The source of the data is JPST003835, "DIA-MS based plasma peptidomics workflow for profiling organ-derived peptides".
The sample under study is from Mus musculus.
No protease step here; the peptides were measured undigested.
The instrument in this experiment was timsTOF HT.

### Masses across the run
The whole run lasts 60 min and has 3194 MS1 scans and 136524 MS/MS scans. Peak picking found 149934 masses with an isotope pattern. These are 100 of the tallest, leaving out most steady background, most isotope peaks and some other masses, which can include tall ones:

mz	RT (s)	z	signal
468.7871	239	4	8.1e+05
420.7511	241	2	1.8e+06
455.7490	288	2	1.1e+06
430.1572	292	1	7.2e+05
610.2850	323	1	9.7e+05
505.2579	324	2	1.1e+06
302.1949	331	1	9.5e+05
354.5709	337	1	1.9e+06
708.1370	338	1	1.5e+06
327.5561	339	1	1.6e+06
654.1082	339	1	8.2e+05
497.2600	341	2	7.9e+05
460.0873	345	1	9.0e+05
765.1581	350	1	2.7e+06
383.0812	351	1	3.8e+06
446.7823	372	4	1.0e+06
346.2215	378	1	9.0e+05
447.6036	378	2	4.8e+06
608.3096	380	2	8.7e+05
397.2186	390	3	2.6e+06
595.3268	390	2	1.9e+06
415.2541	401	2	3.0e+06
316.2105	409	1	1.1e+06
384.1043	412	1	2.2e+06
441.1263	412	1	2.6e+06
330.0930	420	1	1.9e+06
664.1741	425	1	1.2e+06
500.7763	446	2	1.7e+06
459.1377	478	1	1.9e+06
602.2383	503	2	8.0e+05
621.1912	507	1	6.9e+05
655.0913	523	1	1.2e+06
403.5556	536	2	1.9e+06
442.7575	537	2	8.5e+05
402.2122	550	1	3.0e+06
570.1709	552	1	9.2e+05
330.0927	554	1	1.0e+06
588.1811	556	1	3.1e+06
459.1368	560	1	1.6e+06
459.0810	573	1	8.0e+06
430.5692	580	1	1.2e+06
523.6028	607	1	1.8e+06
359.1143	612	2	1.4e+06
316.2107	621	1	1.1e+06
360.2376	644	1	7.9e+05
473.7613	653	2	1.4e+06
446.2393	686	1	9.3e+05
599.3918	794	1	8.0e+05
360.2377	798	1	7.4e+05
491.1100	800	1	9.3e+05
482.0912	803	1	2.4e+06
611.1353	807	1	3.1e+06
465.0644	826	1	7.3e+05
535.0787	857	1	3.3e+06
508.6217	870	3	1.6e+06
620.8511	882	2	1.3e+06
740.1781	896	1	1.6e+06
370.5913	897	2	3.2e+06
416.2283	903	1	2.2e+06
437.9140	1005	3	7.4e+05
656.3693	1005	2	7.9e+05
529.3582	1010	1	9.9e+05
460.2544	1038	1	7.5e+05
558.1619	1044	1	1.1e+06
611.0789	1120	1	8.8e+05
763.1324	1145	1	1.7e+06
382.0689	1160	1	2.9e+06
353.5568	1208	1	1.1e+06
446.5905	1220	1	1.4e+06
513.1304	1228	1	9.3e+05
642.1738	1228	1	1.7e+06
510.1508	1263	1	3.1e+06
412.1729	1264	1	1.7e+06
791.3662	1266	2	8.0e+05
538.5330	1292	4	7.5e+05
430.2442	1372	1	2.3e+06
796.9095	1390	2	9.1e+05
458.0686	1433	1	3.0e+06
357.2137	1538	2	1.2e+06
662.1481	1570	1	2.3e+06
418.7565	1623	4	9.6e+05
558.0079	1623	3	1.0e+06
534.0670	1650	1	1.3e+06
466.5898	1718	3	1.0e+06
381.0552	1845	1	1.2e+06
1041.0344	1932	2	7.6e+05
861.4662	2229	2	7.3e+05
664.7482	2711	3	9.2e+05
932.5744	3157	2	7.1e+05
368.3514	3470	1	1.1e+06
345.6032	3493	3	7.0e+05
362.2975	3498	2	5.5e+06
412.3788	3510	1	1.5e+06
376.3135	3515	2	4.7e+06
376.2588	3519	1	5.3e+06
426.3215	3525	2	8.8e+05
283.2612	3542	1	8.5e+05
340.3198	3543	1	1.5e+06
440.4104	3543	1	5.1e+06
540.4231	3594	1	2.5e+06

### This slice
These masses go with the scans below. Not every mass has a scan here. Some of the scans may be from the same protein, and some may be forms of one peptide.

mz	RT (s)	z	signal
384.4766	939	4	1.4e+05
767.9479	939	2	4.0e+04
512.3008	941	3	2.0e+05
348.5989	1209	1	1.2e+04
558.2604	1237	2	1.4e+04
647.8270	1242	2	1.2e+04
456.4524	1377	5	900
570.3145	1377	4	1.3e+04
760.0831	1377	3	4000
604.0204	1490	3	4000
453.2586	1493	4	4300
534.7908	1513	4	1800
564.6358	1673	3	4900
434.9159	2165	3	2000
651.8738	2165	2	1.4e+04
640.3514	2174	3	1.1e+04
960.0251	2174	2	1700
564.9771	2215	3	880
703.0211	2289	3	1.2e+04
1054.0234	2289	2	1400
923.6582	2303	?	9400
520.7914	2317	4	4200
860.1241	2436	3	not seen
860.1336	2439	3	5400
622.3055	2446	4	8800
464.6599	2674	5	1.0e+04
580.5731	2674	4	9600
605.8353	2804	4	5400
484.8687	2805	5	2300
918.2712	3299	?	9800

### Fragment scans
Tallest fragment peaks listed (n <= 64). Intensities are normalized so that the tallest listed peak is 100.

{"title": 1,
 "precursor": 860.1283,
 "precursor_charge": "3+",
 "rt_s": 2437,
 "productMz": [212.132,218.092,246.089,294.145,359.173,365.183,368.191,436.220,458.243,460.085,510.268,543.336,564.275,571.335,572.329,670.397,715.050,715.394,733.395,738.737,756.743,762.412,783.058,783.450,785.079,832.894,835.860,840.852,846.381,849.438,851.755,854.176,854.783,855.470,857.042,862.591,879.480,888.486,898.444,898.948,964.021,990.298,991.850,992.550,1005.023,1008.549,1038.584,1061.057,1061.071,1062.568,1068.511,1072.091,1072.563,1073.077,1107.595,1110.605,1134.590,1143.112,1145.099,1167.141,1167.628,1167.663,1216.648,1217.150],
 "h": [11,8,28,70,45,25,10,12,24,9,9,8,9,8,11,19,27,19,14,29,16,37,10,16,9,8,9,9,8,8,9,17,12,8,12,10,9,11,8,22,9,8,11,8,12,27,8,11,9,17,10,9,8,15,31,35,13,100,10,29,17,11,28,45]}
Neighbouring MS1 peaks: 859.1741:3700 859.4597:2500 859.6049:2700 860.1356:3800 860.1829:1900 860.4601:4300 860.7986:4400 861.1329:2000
Candidate: NMIVIVLGHHLGKDFTPAAQAAFQ (near certain)
Source protein: Beta-globin (Hbb-bs, A8DUK4)
Explained peaks:
  294.145 y2
  365.183 y3
  436.220 y4
  564.275 y5
  898.444 y17^2+
  1061.071 y20^2+
  1110.605 y21^2+
  1167.141 y22^2+
  246.089 b2
  359.173 b3
  458.243 b4
  571.335 b5
  670.397 b6
  888.486 b16^2+
  1072.091 b20^2+
  1107.595 b21^2+
  1143.112 b22^2+
  1216.648 b23^2+
  879.480 b16-18^2+
  964.021 b18-17^2+
  1134.590 b22-17^2+
  218.092 a2
  543.336 a5
  368.191 internal PAAQ
  510.268 internal PAAQAA
  1217.150 b23^2+ M+1

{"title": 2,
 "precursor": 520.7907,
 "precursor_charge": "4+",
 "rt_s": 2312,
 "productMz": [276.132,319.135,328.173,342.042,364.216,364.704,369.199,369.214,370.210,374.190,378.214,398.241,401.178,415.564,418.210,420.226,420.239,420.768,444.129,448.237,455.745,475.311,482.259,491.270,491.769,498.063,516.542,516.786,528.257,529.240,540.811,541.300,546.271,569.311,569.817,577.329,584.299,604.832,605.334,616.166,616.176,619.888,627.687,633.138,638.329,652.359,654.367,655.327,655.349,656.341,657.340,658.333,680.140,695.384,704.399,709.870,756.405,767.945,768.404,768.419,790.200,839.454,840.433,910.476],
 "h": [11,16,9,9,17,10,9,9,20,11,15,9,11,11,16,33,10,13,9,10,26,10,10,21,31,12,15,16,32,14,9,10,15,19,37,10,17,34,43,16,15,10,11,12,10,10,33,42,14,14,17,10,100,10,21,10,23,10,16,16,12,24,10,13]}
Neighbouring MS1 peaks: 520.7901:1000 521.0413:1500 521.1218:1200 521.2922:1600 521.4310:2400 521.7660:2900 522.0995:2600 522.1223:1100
Candidate: QAAFQKVVAGVAAALAHKYH (near certain)
Source protein: Beta-globin (Hbb-bs, A8DUK4)
Explained peaks:
  319.135 y2
  584.299 y4
  655.327 y5
  328.173 y5^2+
  768.419 y6
  839.454 y7
  420.226 y7^2+
  910.476 y8
  455.745 y8^2+
  491.270 y9^2+
  540.811 y10^2+
  569.311 y11^2+
  604.832 y12^2+
  654.367 y13^2+
  767.945 y15^2+
  627.687 y18^3+
  418.210 b4
  546.271 b5
  695.384 y14-17^2+
  401.178 b4-17
  528.257 b5-18
  529.240 b5-17
  656.341 b6-18
  657.340 b6-17
  756.405 b7-17
  378.214 b7-18^2+
  491.769 b10-18^2+
  577.329 b12-17^2+
  704.399 b15-18^2+
  516.542 prec-17^4+
  276.132 internal FQ
  605.334 y12^2+ M+1

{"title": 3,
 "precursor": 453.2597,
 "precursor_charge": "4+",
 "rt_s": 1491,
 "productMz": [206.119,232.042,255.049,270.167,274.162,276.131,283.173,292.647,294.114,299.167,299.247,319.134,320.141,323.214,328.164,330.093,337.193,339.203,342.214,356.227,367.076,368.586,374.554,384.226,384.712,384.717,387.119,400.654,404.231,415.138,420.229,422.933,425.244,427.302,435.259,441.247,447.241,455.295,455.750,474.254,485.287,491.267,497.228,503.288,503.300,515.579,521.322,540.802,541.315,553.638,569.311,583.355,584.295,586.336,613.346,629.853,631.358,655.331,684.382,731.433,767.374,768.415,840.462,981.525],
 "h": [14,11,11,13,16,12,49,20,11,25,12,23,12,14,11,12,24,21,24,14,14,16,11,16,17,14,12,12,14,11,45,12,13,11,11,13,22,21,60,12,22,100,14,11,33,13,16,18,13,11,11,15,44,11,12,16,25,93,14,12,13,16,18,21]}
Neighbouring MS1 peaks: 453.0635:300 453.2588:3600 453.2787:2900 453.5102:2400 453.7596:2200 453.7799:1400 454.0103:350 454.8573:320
Compared with scan 2, the neutral mass is about 270.12 Da lighter. The peaks in common include that scan's y5, y5^2+, y6, y7^2+, y8^2+, y9^2+, y10^2+ and y11^2+.
Candidate: FQKVVAGVAAALAHKYH (near certain)
Source protein: Beta-globin (Hbb-bs, A8DUK4)
Explained peaks:
  447.241 y3
  584.295 y4
  292.647 y4^2+
  655.331 y5
  328.164 y5^2+
  768.415 y6
  384.712 y6^2+
  420.229 y7^2+
  455.750 y8^2+
  981.525 y9
  491.267 y9^2+
  540.802 y10^2+
  569.311 y11^2+
  276.131 b2
  404.231 b3
  503.300 b4
  485.287 b4-18
  356.227 internal QKV
  455.295 internal QKVV

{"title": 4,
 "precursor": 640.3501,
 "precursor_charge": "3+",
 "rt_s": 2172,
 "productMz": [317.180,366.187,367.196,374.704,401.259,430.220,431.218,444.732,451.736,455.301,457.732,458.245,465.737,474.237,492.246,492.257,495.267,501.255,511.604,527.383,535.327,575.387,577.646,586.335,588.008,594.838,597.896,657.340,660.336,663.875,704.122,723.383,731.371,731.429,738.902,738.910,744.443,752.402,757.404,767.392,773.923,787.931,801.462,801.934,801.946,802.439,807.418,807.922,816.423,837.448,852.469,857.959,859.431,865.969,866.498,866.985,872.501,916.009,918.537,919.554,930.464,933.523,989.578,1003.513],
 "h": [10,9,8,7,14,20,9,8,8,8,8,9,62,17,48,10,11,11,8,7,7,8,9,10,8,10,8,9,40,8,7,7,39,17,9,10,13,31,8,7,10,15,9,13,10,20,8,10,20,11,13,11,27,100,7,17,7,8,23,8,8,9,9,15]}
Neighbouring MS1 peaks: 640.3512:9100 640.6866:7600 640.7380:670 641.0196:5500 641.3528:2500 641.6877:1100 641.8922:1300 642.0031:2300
Candidate: KDFTPAAQAAFQKVVAGVA (near certain)
Source protein: Beta-globin (Hbb-bs, A8DUK4) (or a close relative)
Explained peaks:
  317.180 y4
  918.537 y9
  989.578 y10
  594.838 y12^2+
  492.246 b4
  660.336 b6
  731.371 b7
  366.187 b7^2+
  859.431 b8
  430.220 b8^2+
  930.464 b9
  465.737 b9^2+
  501.255 b10^2+
  752.402 b14^2+
  801.934 b15^2+
  837.448 b16^2+
  865.969 b17^2+
  474.237 b4-18
  802.439 b15^2+ M+1

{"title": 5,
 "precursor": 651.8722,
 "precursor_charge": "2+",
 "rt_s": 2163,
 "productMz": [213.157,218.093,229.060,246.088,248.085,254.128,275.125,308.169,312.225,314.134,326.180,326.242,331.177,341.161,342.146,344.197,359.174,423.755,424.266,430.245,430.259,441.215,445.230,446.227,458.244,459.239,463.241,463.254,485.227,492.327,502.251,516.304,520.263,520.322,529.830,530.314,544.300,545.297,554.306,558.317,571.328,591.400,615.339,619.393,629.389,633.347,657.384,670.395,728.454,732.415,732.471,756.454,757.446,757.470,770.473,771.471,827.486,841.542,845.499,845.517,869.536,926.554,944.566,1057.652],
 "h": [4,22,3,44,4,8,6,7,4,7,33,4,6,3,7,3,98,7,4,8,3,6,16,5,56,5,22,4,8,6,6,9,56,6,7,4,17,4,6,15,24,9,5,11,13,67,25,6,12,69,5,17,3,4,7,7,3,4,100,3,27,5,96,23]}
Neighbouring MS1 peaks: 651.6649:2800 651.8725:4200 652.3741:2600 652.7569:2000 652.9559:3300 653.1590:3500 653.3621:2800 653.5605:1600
Against scan 1, this peptide measures about 1275.63 Da lighter. The peaks in common include that scan's b2, b3, b4, b5 and b6.
Candidate: NMIVIVLGHHLG (near certain)
Source protein: Beta-globin (Hbb-bs, A8DUK4)
Explained peaks:
  326.180 y3
  463.241 y4
  520.263 y5
  633.347 y6
  732.415 y7
  845.499 y8
  944.566 y9
  1057.652 y10
  246.088 b2
  359.174 b3
  458.244 b4
  571.328 b5
  670.395 b6
  308.169 y3-18
  445.230 y4-18
  341.161 b3-18
  342.146 b3-17
  441.215 b4-17
  554.306 b5-17
  218.093 a2
  331.177 a3
  430.245 a4
  275.125 internal HH
  312.225 internal VIV
  326.242 internal IVI

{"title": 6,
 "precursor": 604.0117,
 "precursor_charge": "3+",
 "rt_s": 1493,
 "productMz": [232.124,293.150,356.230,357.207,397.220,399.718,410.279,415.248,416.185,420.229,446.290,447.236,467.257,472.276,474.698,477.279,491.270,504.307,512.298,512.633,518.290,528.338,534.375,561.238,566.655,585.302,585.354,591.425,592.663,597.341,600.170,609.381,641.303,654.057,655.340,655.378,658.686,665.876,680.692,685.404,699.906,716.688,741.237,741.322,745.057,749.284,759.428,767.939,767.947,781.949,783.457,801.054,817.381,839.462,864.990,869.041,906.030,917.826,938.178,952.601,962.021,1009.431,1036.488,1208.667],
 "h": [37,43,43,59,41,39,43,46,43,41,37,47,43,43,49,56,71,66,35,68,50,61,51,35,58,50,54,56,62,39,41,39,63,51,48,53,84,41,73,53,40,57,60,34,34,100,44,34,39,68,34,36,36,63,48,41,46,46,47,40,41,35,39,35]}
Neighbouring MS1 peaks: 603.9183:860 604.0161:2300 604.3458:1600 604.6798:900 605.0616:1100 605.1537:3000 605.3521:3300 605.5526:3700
The same neutral mass as scan 3, in a different charge state and at about the same time. The peaks in common include scan 3's y3, y5, y7^2+ and y9^2+.
Candidate: FQKVVAGVAAALAHKYH (very likely)
Source protein: Beta-globin (Hbb-bs, A8DUK4)
Explained peaks:
  447.236 y3
  655.340 y5
  839.462 y7
  420.229 y7^2+
  491.270 y9^2+
  1208.667 y12
  767.947 y15^2+
  415.248 b8^2+
  759.428 y15-17^2+
  357.207 b7-17^2+
  477.279 b10-18^2+

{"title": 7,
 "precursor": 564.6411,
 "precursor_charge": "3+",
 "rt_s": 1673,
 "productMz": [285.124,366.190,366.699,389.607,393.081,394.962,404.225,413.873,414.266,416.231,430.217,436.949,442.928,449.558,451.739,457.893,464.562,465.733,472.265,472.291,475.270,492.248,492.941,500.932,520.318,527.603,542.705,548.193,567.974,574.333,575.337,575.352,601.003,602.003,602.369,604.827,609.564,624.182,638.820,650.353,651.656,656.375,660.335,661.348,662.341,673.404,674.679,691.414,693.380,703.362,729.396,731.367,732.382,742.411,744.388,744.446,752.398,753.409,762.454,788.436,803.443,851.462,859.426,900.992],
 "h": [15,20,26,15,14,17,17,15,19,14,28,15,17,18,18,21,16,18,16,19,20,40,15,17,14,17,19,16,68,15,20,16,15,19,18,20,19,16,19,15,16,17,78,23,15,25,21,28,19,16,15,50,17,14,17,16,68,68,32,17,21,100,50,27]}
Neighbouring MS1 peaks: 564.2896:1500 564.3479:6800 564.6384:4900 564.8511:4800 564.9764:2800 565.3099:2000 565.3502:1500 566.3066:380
Against scan 4, the neutral mass is about 227.13 Da lighter. The peaks in common include that scan's b4, b6, b7, b7^2+, b8, b8^2+, b9^2+ and b14^2+. Moved by the same mass: scan 4's y9 to 691.414 (y6 here), y10 to 762.454 (y7 here).
Candidate: KDFTPAAQAAFQKVVA (near certain)
Source protein: Beta-globin (Hbb-bs, A8DUK4) (or a close relative)
Explained peaks:
  691.414 y6
  762.454 y7
  492.248 b4
  660.335 b6
  731.367 b7
  366.190 b7^2+
  859.426 b8
  430.217 b8^2+
  465.733 b9^2+
  638.820 b12^2+
  752.398 b14^2+
  475.270 internal AFQK

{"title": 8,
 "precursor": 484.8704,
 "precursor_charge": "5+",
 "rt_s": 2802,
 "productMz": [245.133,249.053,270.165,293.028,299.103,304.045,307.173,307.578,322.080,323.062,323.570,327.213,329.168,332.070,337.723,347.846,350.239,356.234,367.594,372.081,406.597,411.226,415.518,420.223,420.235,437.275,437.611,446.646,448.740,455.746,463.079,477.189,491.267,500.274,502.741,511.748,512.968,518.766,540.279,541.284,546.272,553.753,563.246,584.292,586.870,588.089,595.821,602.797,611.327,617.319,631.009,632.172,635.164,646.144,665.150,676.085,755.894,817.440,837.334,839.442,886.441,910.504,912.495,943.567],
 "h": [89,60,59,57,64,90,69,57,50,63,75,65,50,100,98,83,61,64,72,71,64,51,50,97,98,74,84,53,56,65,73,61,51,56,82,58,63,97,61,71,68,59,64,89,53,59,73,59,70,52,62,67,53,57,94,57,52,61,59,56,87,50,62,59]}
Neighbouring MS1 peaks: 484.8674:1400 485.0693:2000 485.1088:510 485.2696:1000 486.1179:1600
Against scan 2, this peptide measures about 340.18 Da heavier. Recurring here: that scan's y4, y7, y7^2+, y8^2+ and y9^2+. Shifted by that mass: scan 2's b5 to 886.441 (b9 here).
Candidate: TPAAQAAFQKVVAGVAAALAHKYH (very likely)
Source protein: Beta-globin (Hbb-bs, A8DUK4)
Explained peaks:
  584.292 y4
  839.442 y7
  420.235 y7^2+
  910.504 y8
  455.746 y8^2+
  491.267 y9^2+
  540.279 b6
  611.327 b7
  886.441 b9

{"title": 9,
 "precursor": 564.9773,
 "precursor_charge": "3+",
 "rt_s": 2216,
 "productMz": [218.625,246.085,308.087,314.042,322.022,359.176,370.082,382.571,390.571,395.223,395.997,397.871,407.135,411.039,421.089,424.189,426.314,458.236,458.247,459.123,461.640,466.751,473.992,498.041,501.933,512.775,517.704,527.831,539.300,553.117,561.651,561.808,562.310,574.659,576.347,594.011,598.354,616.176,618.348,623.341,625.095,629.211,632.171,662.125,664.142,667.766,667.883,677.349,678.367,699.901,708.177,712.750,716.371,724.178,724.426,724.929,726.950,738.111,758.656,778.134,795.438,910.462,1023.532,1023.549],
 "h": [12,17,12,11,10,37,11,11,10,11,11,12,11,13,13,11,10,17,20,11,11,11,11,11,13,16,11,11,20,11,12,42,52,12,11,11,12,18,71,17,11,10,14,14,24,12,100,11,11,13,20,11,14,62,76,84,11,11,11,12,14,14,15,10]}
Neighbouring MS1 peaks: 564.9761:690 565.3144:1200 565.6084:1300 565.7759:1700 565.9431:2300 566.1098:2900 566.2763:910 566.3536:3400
Relative to scan 5, this peptide measures about 390.18 Da heavier. Shared peaks include scan 5's b3 and b4. Shifted by that mass: scan 5's y3 to 716.371 (y6 here), y5 to 910.462 (y8 here), y6 to 1023.532 (y9 here).
Candidate: NMIVIVLGHHLGKDF (near certain)
Source protein: Beta-globin (Hbb-bs, A8DUK4)
Explained peaks:
  716.371 y6
  910.462 y8
  1023.532 y9
  561.808 y10^2+
  618.348 y11^2+
  667.883 y12^2+
  724.426 y13^2+
  359.176 b3
  458.247 b4
  562.310 y10^2+ M+1
  724.929 y13^2+ M+1

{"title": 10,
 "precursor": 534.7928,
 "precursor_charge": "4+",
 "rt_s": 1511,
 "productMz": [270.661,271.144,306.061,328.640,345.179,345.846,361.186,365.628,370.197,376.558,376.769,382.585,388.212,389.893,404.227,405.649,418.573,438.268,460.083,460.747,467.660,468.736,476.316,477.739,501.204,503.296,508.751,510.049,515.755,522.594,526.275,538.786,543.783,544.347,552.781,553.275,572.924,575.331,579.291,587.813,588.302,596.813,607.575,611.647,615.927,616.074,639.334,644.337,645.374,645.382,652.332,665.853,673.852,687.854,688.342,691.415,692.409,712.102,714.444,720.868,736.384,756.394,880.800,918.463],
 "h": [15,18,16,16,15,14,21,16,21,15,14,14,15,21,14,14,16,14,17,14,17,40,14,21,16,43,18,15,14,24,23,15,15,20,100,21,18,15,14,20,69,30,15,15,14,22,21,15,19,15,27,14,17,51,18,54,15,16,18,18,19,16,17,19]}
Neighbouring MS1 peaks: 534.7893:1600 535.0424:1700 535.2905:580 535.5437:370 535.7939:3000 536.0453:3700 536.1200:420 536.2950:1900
Compared with scan 7, the neutral mass is about 444.24 Da heavier. The peaks in common include scan 7's y6. Moved by the same mass, divided by the ion's charge: scan 7's b7^2+ to 588.302 (b11^2+ here), b8^2+ to 652.332 (b12^2+ here), b9^2+ to 687.854 (b13^2+ here).
Candidate: HHLGKDFTPAAQAAFQKVVA (near certain)
Source protein: Beta-globin (Hbb-bs, A8DUK4) (or a close relative)
Explained peaks:
  544.347 y5
  691.415 y6
  388.212 b3
  688.342 b6
  468.736 b8^2+
  345.179 b9^3+
  552.781 b10^2+
  588.302 b11^2+
  652.332 b12^2+
  687.854 b13^2+
  370.197 b3-18
  918.463 b8-18
  508.751 b9-17^2+
  543.783 b10-18^2+
  579.291 b11-18^2+
  404.227 internal FQK
  503.296 internal FQKV

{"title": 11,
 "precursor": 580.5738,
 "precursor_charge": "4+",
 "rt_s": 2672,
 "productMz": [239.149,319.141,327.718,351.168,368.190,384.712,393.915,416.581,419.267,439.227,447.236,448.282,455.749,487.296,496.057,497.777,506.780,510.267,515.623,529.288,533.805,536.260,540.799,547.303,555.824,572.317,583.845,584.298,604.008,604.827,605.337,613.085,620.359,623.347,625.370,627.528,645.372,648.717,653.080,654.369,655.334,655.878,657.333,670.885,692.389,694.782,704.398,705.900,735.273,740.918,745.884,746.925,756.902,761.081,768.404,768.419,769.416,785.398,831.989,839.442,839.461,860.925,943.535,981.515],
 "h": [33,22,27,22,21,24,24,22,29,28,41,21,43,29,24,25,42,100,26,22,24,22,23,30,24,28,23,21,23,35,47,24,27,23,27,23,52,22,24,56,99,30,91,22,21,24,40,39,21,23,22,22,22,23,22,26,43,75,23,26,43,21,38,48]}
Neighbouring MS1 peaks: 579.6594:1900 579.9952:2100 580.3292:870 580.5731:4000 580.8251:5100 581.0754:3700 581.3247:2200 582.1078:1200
Compared with scan 8, the neutral mass is about 101.05 Da lighter. Shared peaks include scan 8's y4, y7 and y8^2+. Moved by the same mass: that scan's b6 to 439.227 (b5 here), b7 to 510.267 (b6 here), b9 to 785.398 (b8 here).
Candidate: PAAQAAFQKVVAGVAAALAHKYH (near certain)
Source protein: Beta-globin (Hbb-bs, A8DUK4)
Explained peaks:
  319.141 y2
  447.236 y3
  584.298 y4
  655.334 y5
  768.419 y6
  384.712 y6^2+
  839.461 y7
  455.749 y8^2+
  981.515 y9
  540.799 y10^2+
  604.827 y12^2+
  654.369 y13^2+
  831.989 y16^2+
  604.008 y17^3+
  368.190 b4
  439.227 b5
  510.267 b6
  657.333 b7
  785.398 b8
  506.780 b10^2+
  740.918 b16^2+
  351.168 b4-17
  497.777 b10-18^2+
  547.303 b11-18^2+

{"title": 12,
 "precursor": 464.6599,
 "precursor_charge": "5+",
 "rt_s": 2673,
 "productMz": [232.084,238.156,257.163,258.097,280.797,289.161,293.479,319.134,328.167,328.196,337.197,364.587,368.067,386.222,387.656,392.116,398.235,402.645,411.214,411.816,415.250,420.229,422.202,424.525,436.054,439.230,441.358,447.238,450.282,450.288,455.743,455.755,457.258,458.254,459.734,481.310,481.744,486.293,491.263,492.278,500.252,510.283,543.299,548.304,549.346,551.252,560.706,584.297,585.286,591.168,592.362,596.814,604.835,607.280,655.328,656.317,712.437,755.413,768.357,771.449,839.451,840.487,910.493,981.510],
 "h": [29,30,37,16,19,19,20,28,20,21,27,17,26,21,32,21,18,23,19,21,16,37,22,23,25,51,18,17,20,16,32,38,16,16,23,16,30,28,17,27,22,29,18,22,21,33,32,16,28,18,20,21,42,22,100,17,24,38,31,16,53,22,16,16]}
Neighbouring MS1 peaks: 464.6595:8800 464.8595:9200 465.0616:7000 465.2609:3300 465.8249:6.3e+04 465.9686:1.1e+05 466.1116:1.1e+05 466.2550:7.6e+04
The same neutral mass as scan 11, at another charge and at about the same time. The peaks in common include scan 11's y2, y3, y4, y5, y7, y8^2+, y9 and y12^2+.
Candidate: PAAQAAFQKVVAGVAAALAHKYH (very likely)
Source protein: Beta-globin (Hbb-bs, A8DUK4)
Explained peaks:
  319.134 y2
  447.238 y3
  584.297 y4
  655.328 y5
  328.167 y5^2+
  839.451 y7
  420.229 y7^2+
  910.493 y8
  455.743 y8^2+
  981.510 y9
  491.263 y9^2+
  604.835 y12^2+
  439.230 b5
  422.202 b5-17
  768.357 b8-17
  337.197 internal AHK
  450.282 internal LAHK

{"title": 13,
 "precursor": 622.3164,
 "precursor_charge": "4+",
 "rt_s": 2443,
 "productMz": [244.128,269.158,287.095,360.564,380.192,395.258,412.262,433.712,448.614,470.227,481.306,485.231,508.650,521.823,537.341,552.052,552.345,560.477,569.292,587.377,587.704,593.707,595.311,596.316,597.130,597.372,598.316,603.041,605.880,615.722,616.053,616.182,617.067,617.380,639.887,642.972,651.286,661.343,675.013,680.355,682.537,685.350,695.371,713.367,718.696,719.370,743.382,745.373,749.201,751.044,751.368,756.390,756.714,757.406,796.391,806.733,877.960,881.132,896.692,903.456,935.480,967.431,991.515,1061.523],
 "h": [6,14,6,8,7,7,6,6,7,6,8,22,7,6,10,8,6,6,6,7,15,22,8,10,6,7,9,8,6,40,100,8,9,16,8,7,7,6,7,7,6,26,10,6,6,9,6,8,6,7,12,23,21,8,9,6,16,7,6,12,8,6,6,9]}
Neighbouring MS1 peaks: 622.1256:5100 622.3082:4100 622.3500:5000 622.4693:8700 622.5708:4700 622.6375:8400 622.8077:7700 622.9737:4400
Candidate: AFNDGLNHLDSLKGTFASLSELH (near certain)
Source protein: Beta-globin (Hbb-bs, A8DUK4)
Explained peaks:
  269.158 y2
  485.231 y4
  598.316 y5
  685.350 y6
  756.390 y7
  903.456 y8
  1061.523 y10
  595.311 y11^2+
  695.371 y13^2+
  877.960 y16^2+
  991.515 y18^2+
  661.343 y18^3+
  680.355 y19^3+
  718.696 y20^3+
  756.714 y21^3+
  713.367 b13^2+
  380.192 y3-18

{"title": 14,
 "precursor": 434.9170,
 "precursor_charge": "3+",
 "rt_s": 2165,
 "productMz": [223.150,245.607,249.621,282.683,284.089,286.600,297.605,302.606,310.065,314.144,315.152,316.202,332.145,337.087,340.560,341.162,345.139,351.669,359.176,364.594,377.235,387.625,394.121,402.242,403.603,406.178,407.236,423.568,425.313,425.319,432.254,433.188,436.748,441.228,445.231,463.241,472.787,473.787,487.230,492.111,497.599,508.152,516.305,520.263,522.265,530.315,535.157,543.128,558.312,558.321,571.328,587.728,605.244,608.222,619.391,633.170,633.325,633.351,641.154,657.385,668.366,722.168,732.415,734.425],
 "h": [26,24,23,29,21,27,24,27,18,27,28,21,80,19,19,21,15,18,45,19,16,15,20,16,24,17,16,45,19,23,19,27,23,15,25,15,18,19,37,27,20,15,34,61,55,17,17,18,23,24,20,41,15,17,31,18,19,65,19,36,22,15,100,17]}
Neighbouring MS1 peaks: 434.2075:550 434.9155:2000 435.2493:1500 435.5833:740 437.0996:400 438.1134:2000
Same neutral mass as scan 5, at another charge and at about the same time. Shared peaks include scan 5's b3, b5, y4, y5, y6 and y7.
Candidate: NMIVIVLGHHLG (very likely)
Source protein: Beta-globin (Hbb-bs, A8DUK4)
Explained peaks:
  463.241 y4
  520.263 y5
  633.351 y6
  732.415 y7
  472.787 y9^2+
  359.176 b3
  571.328 b5
  445.231 y4-18
  341.162 b3-18
  332.145 internal GHH
  425.313 internal IVIV

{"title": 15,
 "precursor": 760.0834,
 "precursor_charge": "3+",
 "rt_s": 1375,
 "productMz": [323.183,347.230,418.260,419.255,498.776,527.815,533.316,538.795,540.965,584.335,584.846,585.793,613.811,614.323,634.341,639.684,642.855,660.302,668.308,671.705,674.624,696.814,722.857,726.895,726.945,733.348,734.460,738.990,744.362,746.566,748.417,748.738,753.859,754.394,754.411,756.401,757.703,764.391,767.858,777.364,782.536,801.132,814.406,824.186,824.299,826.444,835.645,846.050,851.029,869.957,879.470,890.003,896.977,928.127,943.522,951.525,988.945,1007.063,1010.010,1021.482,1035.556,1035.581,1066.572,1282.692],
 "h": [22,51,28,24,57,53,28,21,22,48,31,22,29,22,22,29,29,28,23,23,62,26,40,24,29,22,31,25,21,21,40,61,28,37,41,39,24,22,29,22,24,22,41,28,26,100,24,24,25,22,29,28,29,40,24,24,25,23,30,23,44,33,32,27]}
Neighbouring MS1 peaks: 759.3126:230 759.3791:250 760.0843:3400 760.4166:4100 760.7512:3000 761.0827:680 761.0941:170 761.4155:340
Candidate: AHGKKVITAFNDGLNHLDSLK (near certain)
Source protein: Beta-globin (Hbb-bs, A8DUK4)
Explained peaks:
  347.230 y3
  826.444 y7
  498.776 y9^2+
  1007.063 y18^2+
  671.705 y18^3+
  1035.581 y19^2+
  734.460 b7
  418.260 b8^2+
  584.335 b11^2+
  1282.692 b12
  726.895 b14^2+
  1010.010 b19^2+
  1066.572 b20^2+
  869.957 y16-18^2+
  754.411 prec-17^3+
  323.183 internal HGK

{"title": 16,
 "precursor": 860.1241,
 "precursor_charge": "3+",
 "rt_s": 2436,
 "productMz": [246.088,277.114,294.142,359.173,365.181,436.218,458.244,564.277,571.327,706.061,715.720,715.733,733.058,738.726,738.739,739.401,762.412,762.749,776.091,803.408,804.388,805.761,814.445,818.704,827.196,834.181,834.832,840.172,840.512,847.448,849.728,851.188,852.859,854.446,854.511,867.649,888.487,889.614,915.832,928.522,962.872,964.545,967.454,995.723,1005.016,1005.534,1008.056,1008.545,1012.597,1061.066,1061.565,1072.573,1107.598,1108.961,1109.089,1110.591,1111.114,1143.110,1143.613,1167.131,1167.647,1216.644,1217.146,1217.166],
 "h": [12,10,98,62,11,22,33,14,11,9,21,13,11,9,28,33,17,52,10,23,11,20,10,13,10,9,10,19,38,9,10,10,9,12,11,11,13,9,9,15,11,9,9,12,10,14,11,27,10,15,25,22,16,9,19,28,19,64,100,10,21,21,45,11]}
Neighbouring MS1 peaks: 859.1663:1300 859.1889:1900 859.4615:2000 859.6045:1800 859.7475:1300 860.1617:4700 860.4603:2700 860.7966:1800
The same precursor as scan 1 and at about the same time. The peaks in common include that scan's b23^2+, y2, y3, y4, y5, y20^2+, y21^2+ and y22^2+.
Candidate: NMIVIVLGHHLGKDFTPAAQAAFQ (very likely)
Source protein: Beta-globin (Hbb-bs, A8DUK4)
Explained peaks:
  294.142 y2
  365.181 y3
  436.218 y4
  564.277 y5
  803.408 y8
  1061.066 y20^2+
  1110.591 y21^2+
  1167.131 y22^2+
  246.088 b2
  359.173 b3
  458.244 b4
  571.327 b5
  840.512 b8
  888.487 b16^2+
  1008.056 b19^2+
  1107.598 b21^2+
  1143.110 b22^2+
  1216.644 b23^2+
  277.114 y2-17
  854.446 prec-17^3+
  1061.565 y20^2+ M+1
  1143.613 b22^2+ M+1
  1217.146 b23^2+ M+1

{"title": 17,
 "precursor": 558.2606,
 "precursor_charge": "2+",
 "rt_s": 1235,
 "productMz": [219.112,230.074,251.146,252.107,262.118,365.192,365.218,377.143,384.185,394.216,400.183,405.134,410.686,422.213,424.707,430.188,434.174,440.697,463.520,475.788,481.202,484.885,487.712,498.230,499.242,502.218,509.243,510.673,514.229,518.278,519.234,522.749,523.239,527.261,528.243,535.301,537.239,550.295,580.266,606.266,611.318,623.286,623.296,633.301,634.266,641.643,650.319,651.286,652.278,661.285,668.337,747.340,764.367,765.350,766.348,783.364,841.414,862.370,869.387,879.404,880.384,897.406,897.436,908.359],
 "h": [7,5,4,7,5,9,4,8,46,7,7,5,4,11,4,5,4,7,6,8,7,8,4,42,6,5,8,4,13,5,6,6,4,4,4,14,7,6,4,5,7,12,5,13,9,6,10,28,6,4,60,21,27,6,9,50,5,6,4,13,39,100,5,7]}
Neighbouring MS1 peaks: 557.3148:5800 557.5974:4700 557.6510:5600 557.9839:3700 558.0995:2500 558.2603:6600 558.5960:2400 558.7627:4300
Candidate: AFNDGLNHLD (near certain)
Source protein: Beta-globin (Hbb-bs, A8DUK4)
Explained peaks:
  384.185 y3
  498.230 y4
  611.318 y5
  668.337 y6
  783.364 y7
  897.406 y8
  219.112 b2
  869.387 b8
  481.202 y4-17
  650.319 y6-18
  765.350 y7-18
  879.404 y8-18
  880.384 y8-17
  440.697 y8-17^2+
  514.229 y9-17^2+
  262.118 internal FN
  365.192 internal LNH
  377.143 internal FND
  400.183 internal NDGL
  422.213 internal GLNH

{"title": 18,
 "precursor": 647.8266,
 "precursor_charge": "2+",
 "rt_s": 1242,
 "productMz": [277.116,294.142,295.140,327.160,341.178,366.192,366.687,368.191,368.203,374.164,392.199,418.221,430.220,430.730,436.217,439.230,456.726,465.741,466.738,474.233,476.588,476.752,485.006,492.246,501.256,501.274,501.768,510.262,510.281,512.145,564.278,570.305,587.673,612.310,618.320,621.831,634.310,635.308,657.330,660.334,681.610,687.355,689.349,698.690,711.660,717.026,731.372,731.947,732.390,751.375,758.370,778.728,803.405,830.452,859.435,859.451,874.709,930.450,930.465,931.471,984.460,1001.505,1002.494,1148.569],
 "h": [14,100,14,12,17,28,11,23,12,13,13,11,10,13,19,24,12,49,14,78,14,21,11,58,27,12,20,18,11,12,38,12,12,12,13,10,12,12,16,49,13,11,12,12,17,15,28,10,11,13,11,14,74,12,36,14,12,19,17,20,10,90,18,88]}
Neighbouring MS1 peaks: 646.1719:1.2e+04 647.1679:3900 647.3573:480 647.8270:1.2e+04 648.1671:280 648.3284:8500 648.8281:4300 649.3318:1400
Compared with scan 7, this peptide measures about 397.26 Da lighter. Recurring here: that scan's b4, b6, b7, b7^2+, b8, b8^2+ and b9^2+.
Candidate: KDFTPAAQAAFQ (near certain)
Source protein: Beta-globin (Hbb-bs, A8DUK4) (or a close relative)
Explained peaks:
  294.142 y2
  436.217 y4
  564.278 y5
  635.308 y6
  803.405 y8
  492.246 b4
  660.334 b6
  731.372 b7
  366.192 b7^2+
  859.435 b8
  430.220 b8^2+
  930.465 b9
  465.741 b9^2+
  1001.505 b10
  501.256 b10^2+
  1148.569 b11
  277.116 y2-17
  474.233 b4-18
  456.726 b9-18^2+
  984.460 b10-17
  368.191 internal PAAQ
  439.230 internal PAAQA

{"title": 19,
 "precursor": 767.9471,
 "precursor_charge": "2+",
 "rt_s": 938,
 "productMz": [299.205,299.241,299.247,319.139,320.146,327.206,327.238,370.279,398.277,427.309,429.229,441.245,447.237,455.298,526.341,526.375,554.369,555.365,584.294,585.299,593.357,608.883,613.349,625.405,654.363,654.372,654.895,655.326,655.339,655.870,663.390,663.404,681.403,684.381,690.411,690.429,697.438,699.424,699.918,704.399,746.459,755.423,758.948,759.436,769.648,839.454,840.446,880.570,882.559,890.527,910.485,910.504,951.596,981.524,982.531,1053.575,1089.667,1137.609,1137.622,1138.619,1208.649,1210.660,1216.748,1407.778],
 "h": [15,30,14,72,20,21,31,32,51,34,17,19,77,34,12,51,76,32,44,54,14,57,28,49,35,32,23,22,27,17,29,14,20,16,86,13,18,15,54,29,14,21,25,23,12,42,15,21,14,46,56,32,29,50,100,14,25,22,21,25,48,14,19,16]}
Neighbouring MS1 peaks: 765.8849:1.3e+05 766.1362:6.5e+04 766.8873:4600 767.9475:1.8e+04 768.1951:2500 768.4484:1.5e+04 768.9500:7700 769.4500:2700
Compared with scan 3, this peptide measures about 275.13 Da lighter. Shared peaks include scan 3's y3, y4, y5 and y9.
Candidate: KVVAGVAAALAHKYH (near certain)
Source protein: Beta-globin (Hbb-bs, A8DUK4)
Explained peaks:
  319.139 y2
  447.237 y3
  584.294 y4
  655.326 y5
  839.454 y7
  910.485 y8
  981.524 y9
  1137.622 y11
  1208.649 y12
  654.363 y13^2+
  327.238 b3
  398.277 b4
  455.298 b5
  554.369 b6
  625.405 b7
  880.570 b10
  951.596 b11
  1216.748 b13
  608.883 b13^2+
  690.411 b14^2+
  681.403 b14-18^2+
  299.247 a3
  370.279 a4
  526.375 a6
  758.948 prec-18^2+
  759.436 prec-17^2+
  327.206 internal VVAG
  1138.619 y11 M+1

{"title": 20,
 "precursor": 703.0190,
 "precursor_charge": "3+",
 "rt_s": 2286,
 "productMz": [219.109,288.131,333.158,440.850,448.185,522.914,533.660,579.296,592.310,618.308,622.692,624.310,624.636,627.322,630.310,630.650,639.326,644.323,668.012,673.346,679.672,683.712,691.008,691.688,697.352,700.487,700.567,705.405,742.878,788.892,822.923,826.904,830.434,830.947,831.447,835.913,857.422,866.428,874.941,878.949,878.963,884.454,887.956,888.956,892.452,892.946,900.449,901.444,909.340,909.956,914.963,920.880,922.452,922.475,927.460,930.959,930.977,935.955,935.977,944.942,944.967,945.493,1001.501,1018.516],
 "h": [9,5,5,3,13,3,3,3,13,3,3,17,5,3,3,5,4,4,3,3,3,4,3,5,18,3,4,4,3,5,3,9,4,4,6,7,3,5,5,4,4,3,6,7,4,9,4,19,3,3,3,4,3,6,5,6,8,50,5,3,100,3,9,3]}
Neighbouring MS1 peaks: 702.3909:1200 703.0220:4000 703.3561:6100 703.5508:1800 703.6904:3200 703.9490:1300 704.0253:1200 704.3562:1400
Candidate: AFNDGLNHLDSLKGTFASLS (very likely)
Source protein: Beta-globin (Hbb-bs, A8DUK4)
Explained peaks:
  830.434 y16^2+
  887.956 y17^2+
  592.310 y17^3+
  1018.516 y19^2+
  219.109 b2
  333.158 b3
  448.185 b4
  901.444 b17^2+
  944.967 b18^2+
  1001.501 b19^2+
  878.949 y17-18^2+
  935.977 y18-18^2+
  857.422 b16-17^2+
  892.452 b17-18^2+
  892.946 b17-17^2+
  935.955 b18-18^2+
  697.352 prec-17^3+

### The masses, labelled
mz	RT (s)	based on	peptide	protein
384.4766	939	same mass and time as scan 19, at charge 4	KVVAGVAAALAHKYH	Hbb-bs
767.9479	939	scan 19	KVVAGVAAALAHKYH	Hbb-bs
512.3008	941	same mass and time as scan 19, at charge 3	KVVAGVAAALAHKYH	Hbb-bs
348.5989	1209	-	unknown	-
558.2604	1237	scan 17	AFNDGLNHLD	Hbb-bs
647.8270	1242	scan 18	KDFTPAAQAAFQ	Hbb-bs (or a close relative)
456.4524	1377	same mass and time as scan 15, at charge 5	AHGKKVITAFNDGLNHLDSLK	Hbb-bs
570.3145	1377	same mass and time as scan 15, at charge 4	AHGKKVITAFNDGLNHLDSLK	Hbb-bs
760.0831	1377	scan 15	AHGKKVITAFNDGLNHLDSLK	Hbb-bs
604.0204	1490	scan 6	FQKVVAGVAAALAHKYH	Hbb-bs
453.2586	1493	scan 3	FQKVVAGVAAALAHKYH	Hbb-bs
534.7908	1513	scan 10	HHLGKDFTPAAQAAFQKVVA	Hbb-bs (or a close relative)
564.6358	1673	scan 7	KDFTPAAQAAFQKVVA	Hbb-bs (or a close relative)
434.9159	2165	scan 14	NMIVIVLGHHLG	Hbb-bs
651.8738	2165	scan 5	NMIVIVLGHHLG	Hbb-bs
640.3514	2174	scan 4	KDFTPAAQAAFQKVVAGVA	Hbb-bs (or a close relative)
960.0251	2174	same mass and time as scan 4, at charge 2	KDFTPAAQAAFQKVVAGVA	Hbb-bs (or a close relative)
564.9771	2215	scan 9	NMIVIVLGHHLGKDF	Hbb-bs
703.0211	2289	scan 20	AFNDGLNHLDSLKGTFASLS	Hbb-bs
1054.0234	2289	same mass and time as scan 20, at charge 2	AFNDGLNHLDSLKGTFASLS	Hbb-bs
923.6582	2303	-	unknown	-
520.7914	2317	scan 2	QAAFQKVVAGVAAALAHKYH	Hbb-bs
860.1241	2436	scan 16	NMIVIVLGHHLGKDFTPAAQAAFQ	Hbb-bs
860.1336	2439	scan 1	NMIVIVLGHHLGKDFTPAAQAAFQ	Hbb-bs
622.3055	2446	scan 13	AFNDGLNHLDSLKGTFASLSELH	Hbb-bs
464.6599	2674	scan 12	PAAQAAFQKVVAGVAAALAHKYH	Hbb-bs
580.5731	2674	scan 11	PAAQAAFQKVVAGVAAALAHKYH	Hbb-bs
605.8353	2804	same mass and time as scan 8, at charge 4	TPAAQAAFQKVVAGVAAALAHKYH	Hbb-bs
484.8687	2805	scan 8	TPAAQAAFQKVVAGVAAALAHKYH	Hbb-bs
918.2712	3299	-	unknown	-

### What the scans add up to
- Scans 1, 2, 3, 4, 5, 6, 7, 8, 9, 10, 11, 12, 13, 14, 15, 16, 17, 18, 19 and 20: 16 peptides of Beta-globin (Hbb-bs, A8DUK4). These scans cover residues 63-93 and 109-147 of its 147 residues. 4 of the peptides could also come from a close relative.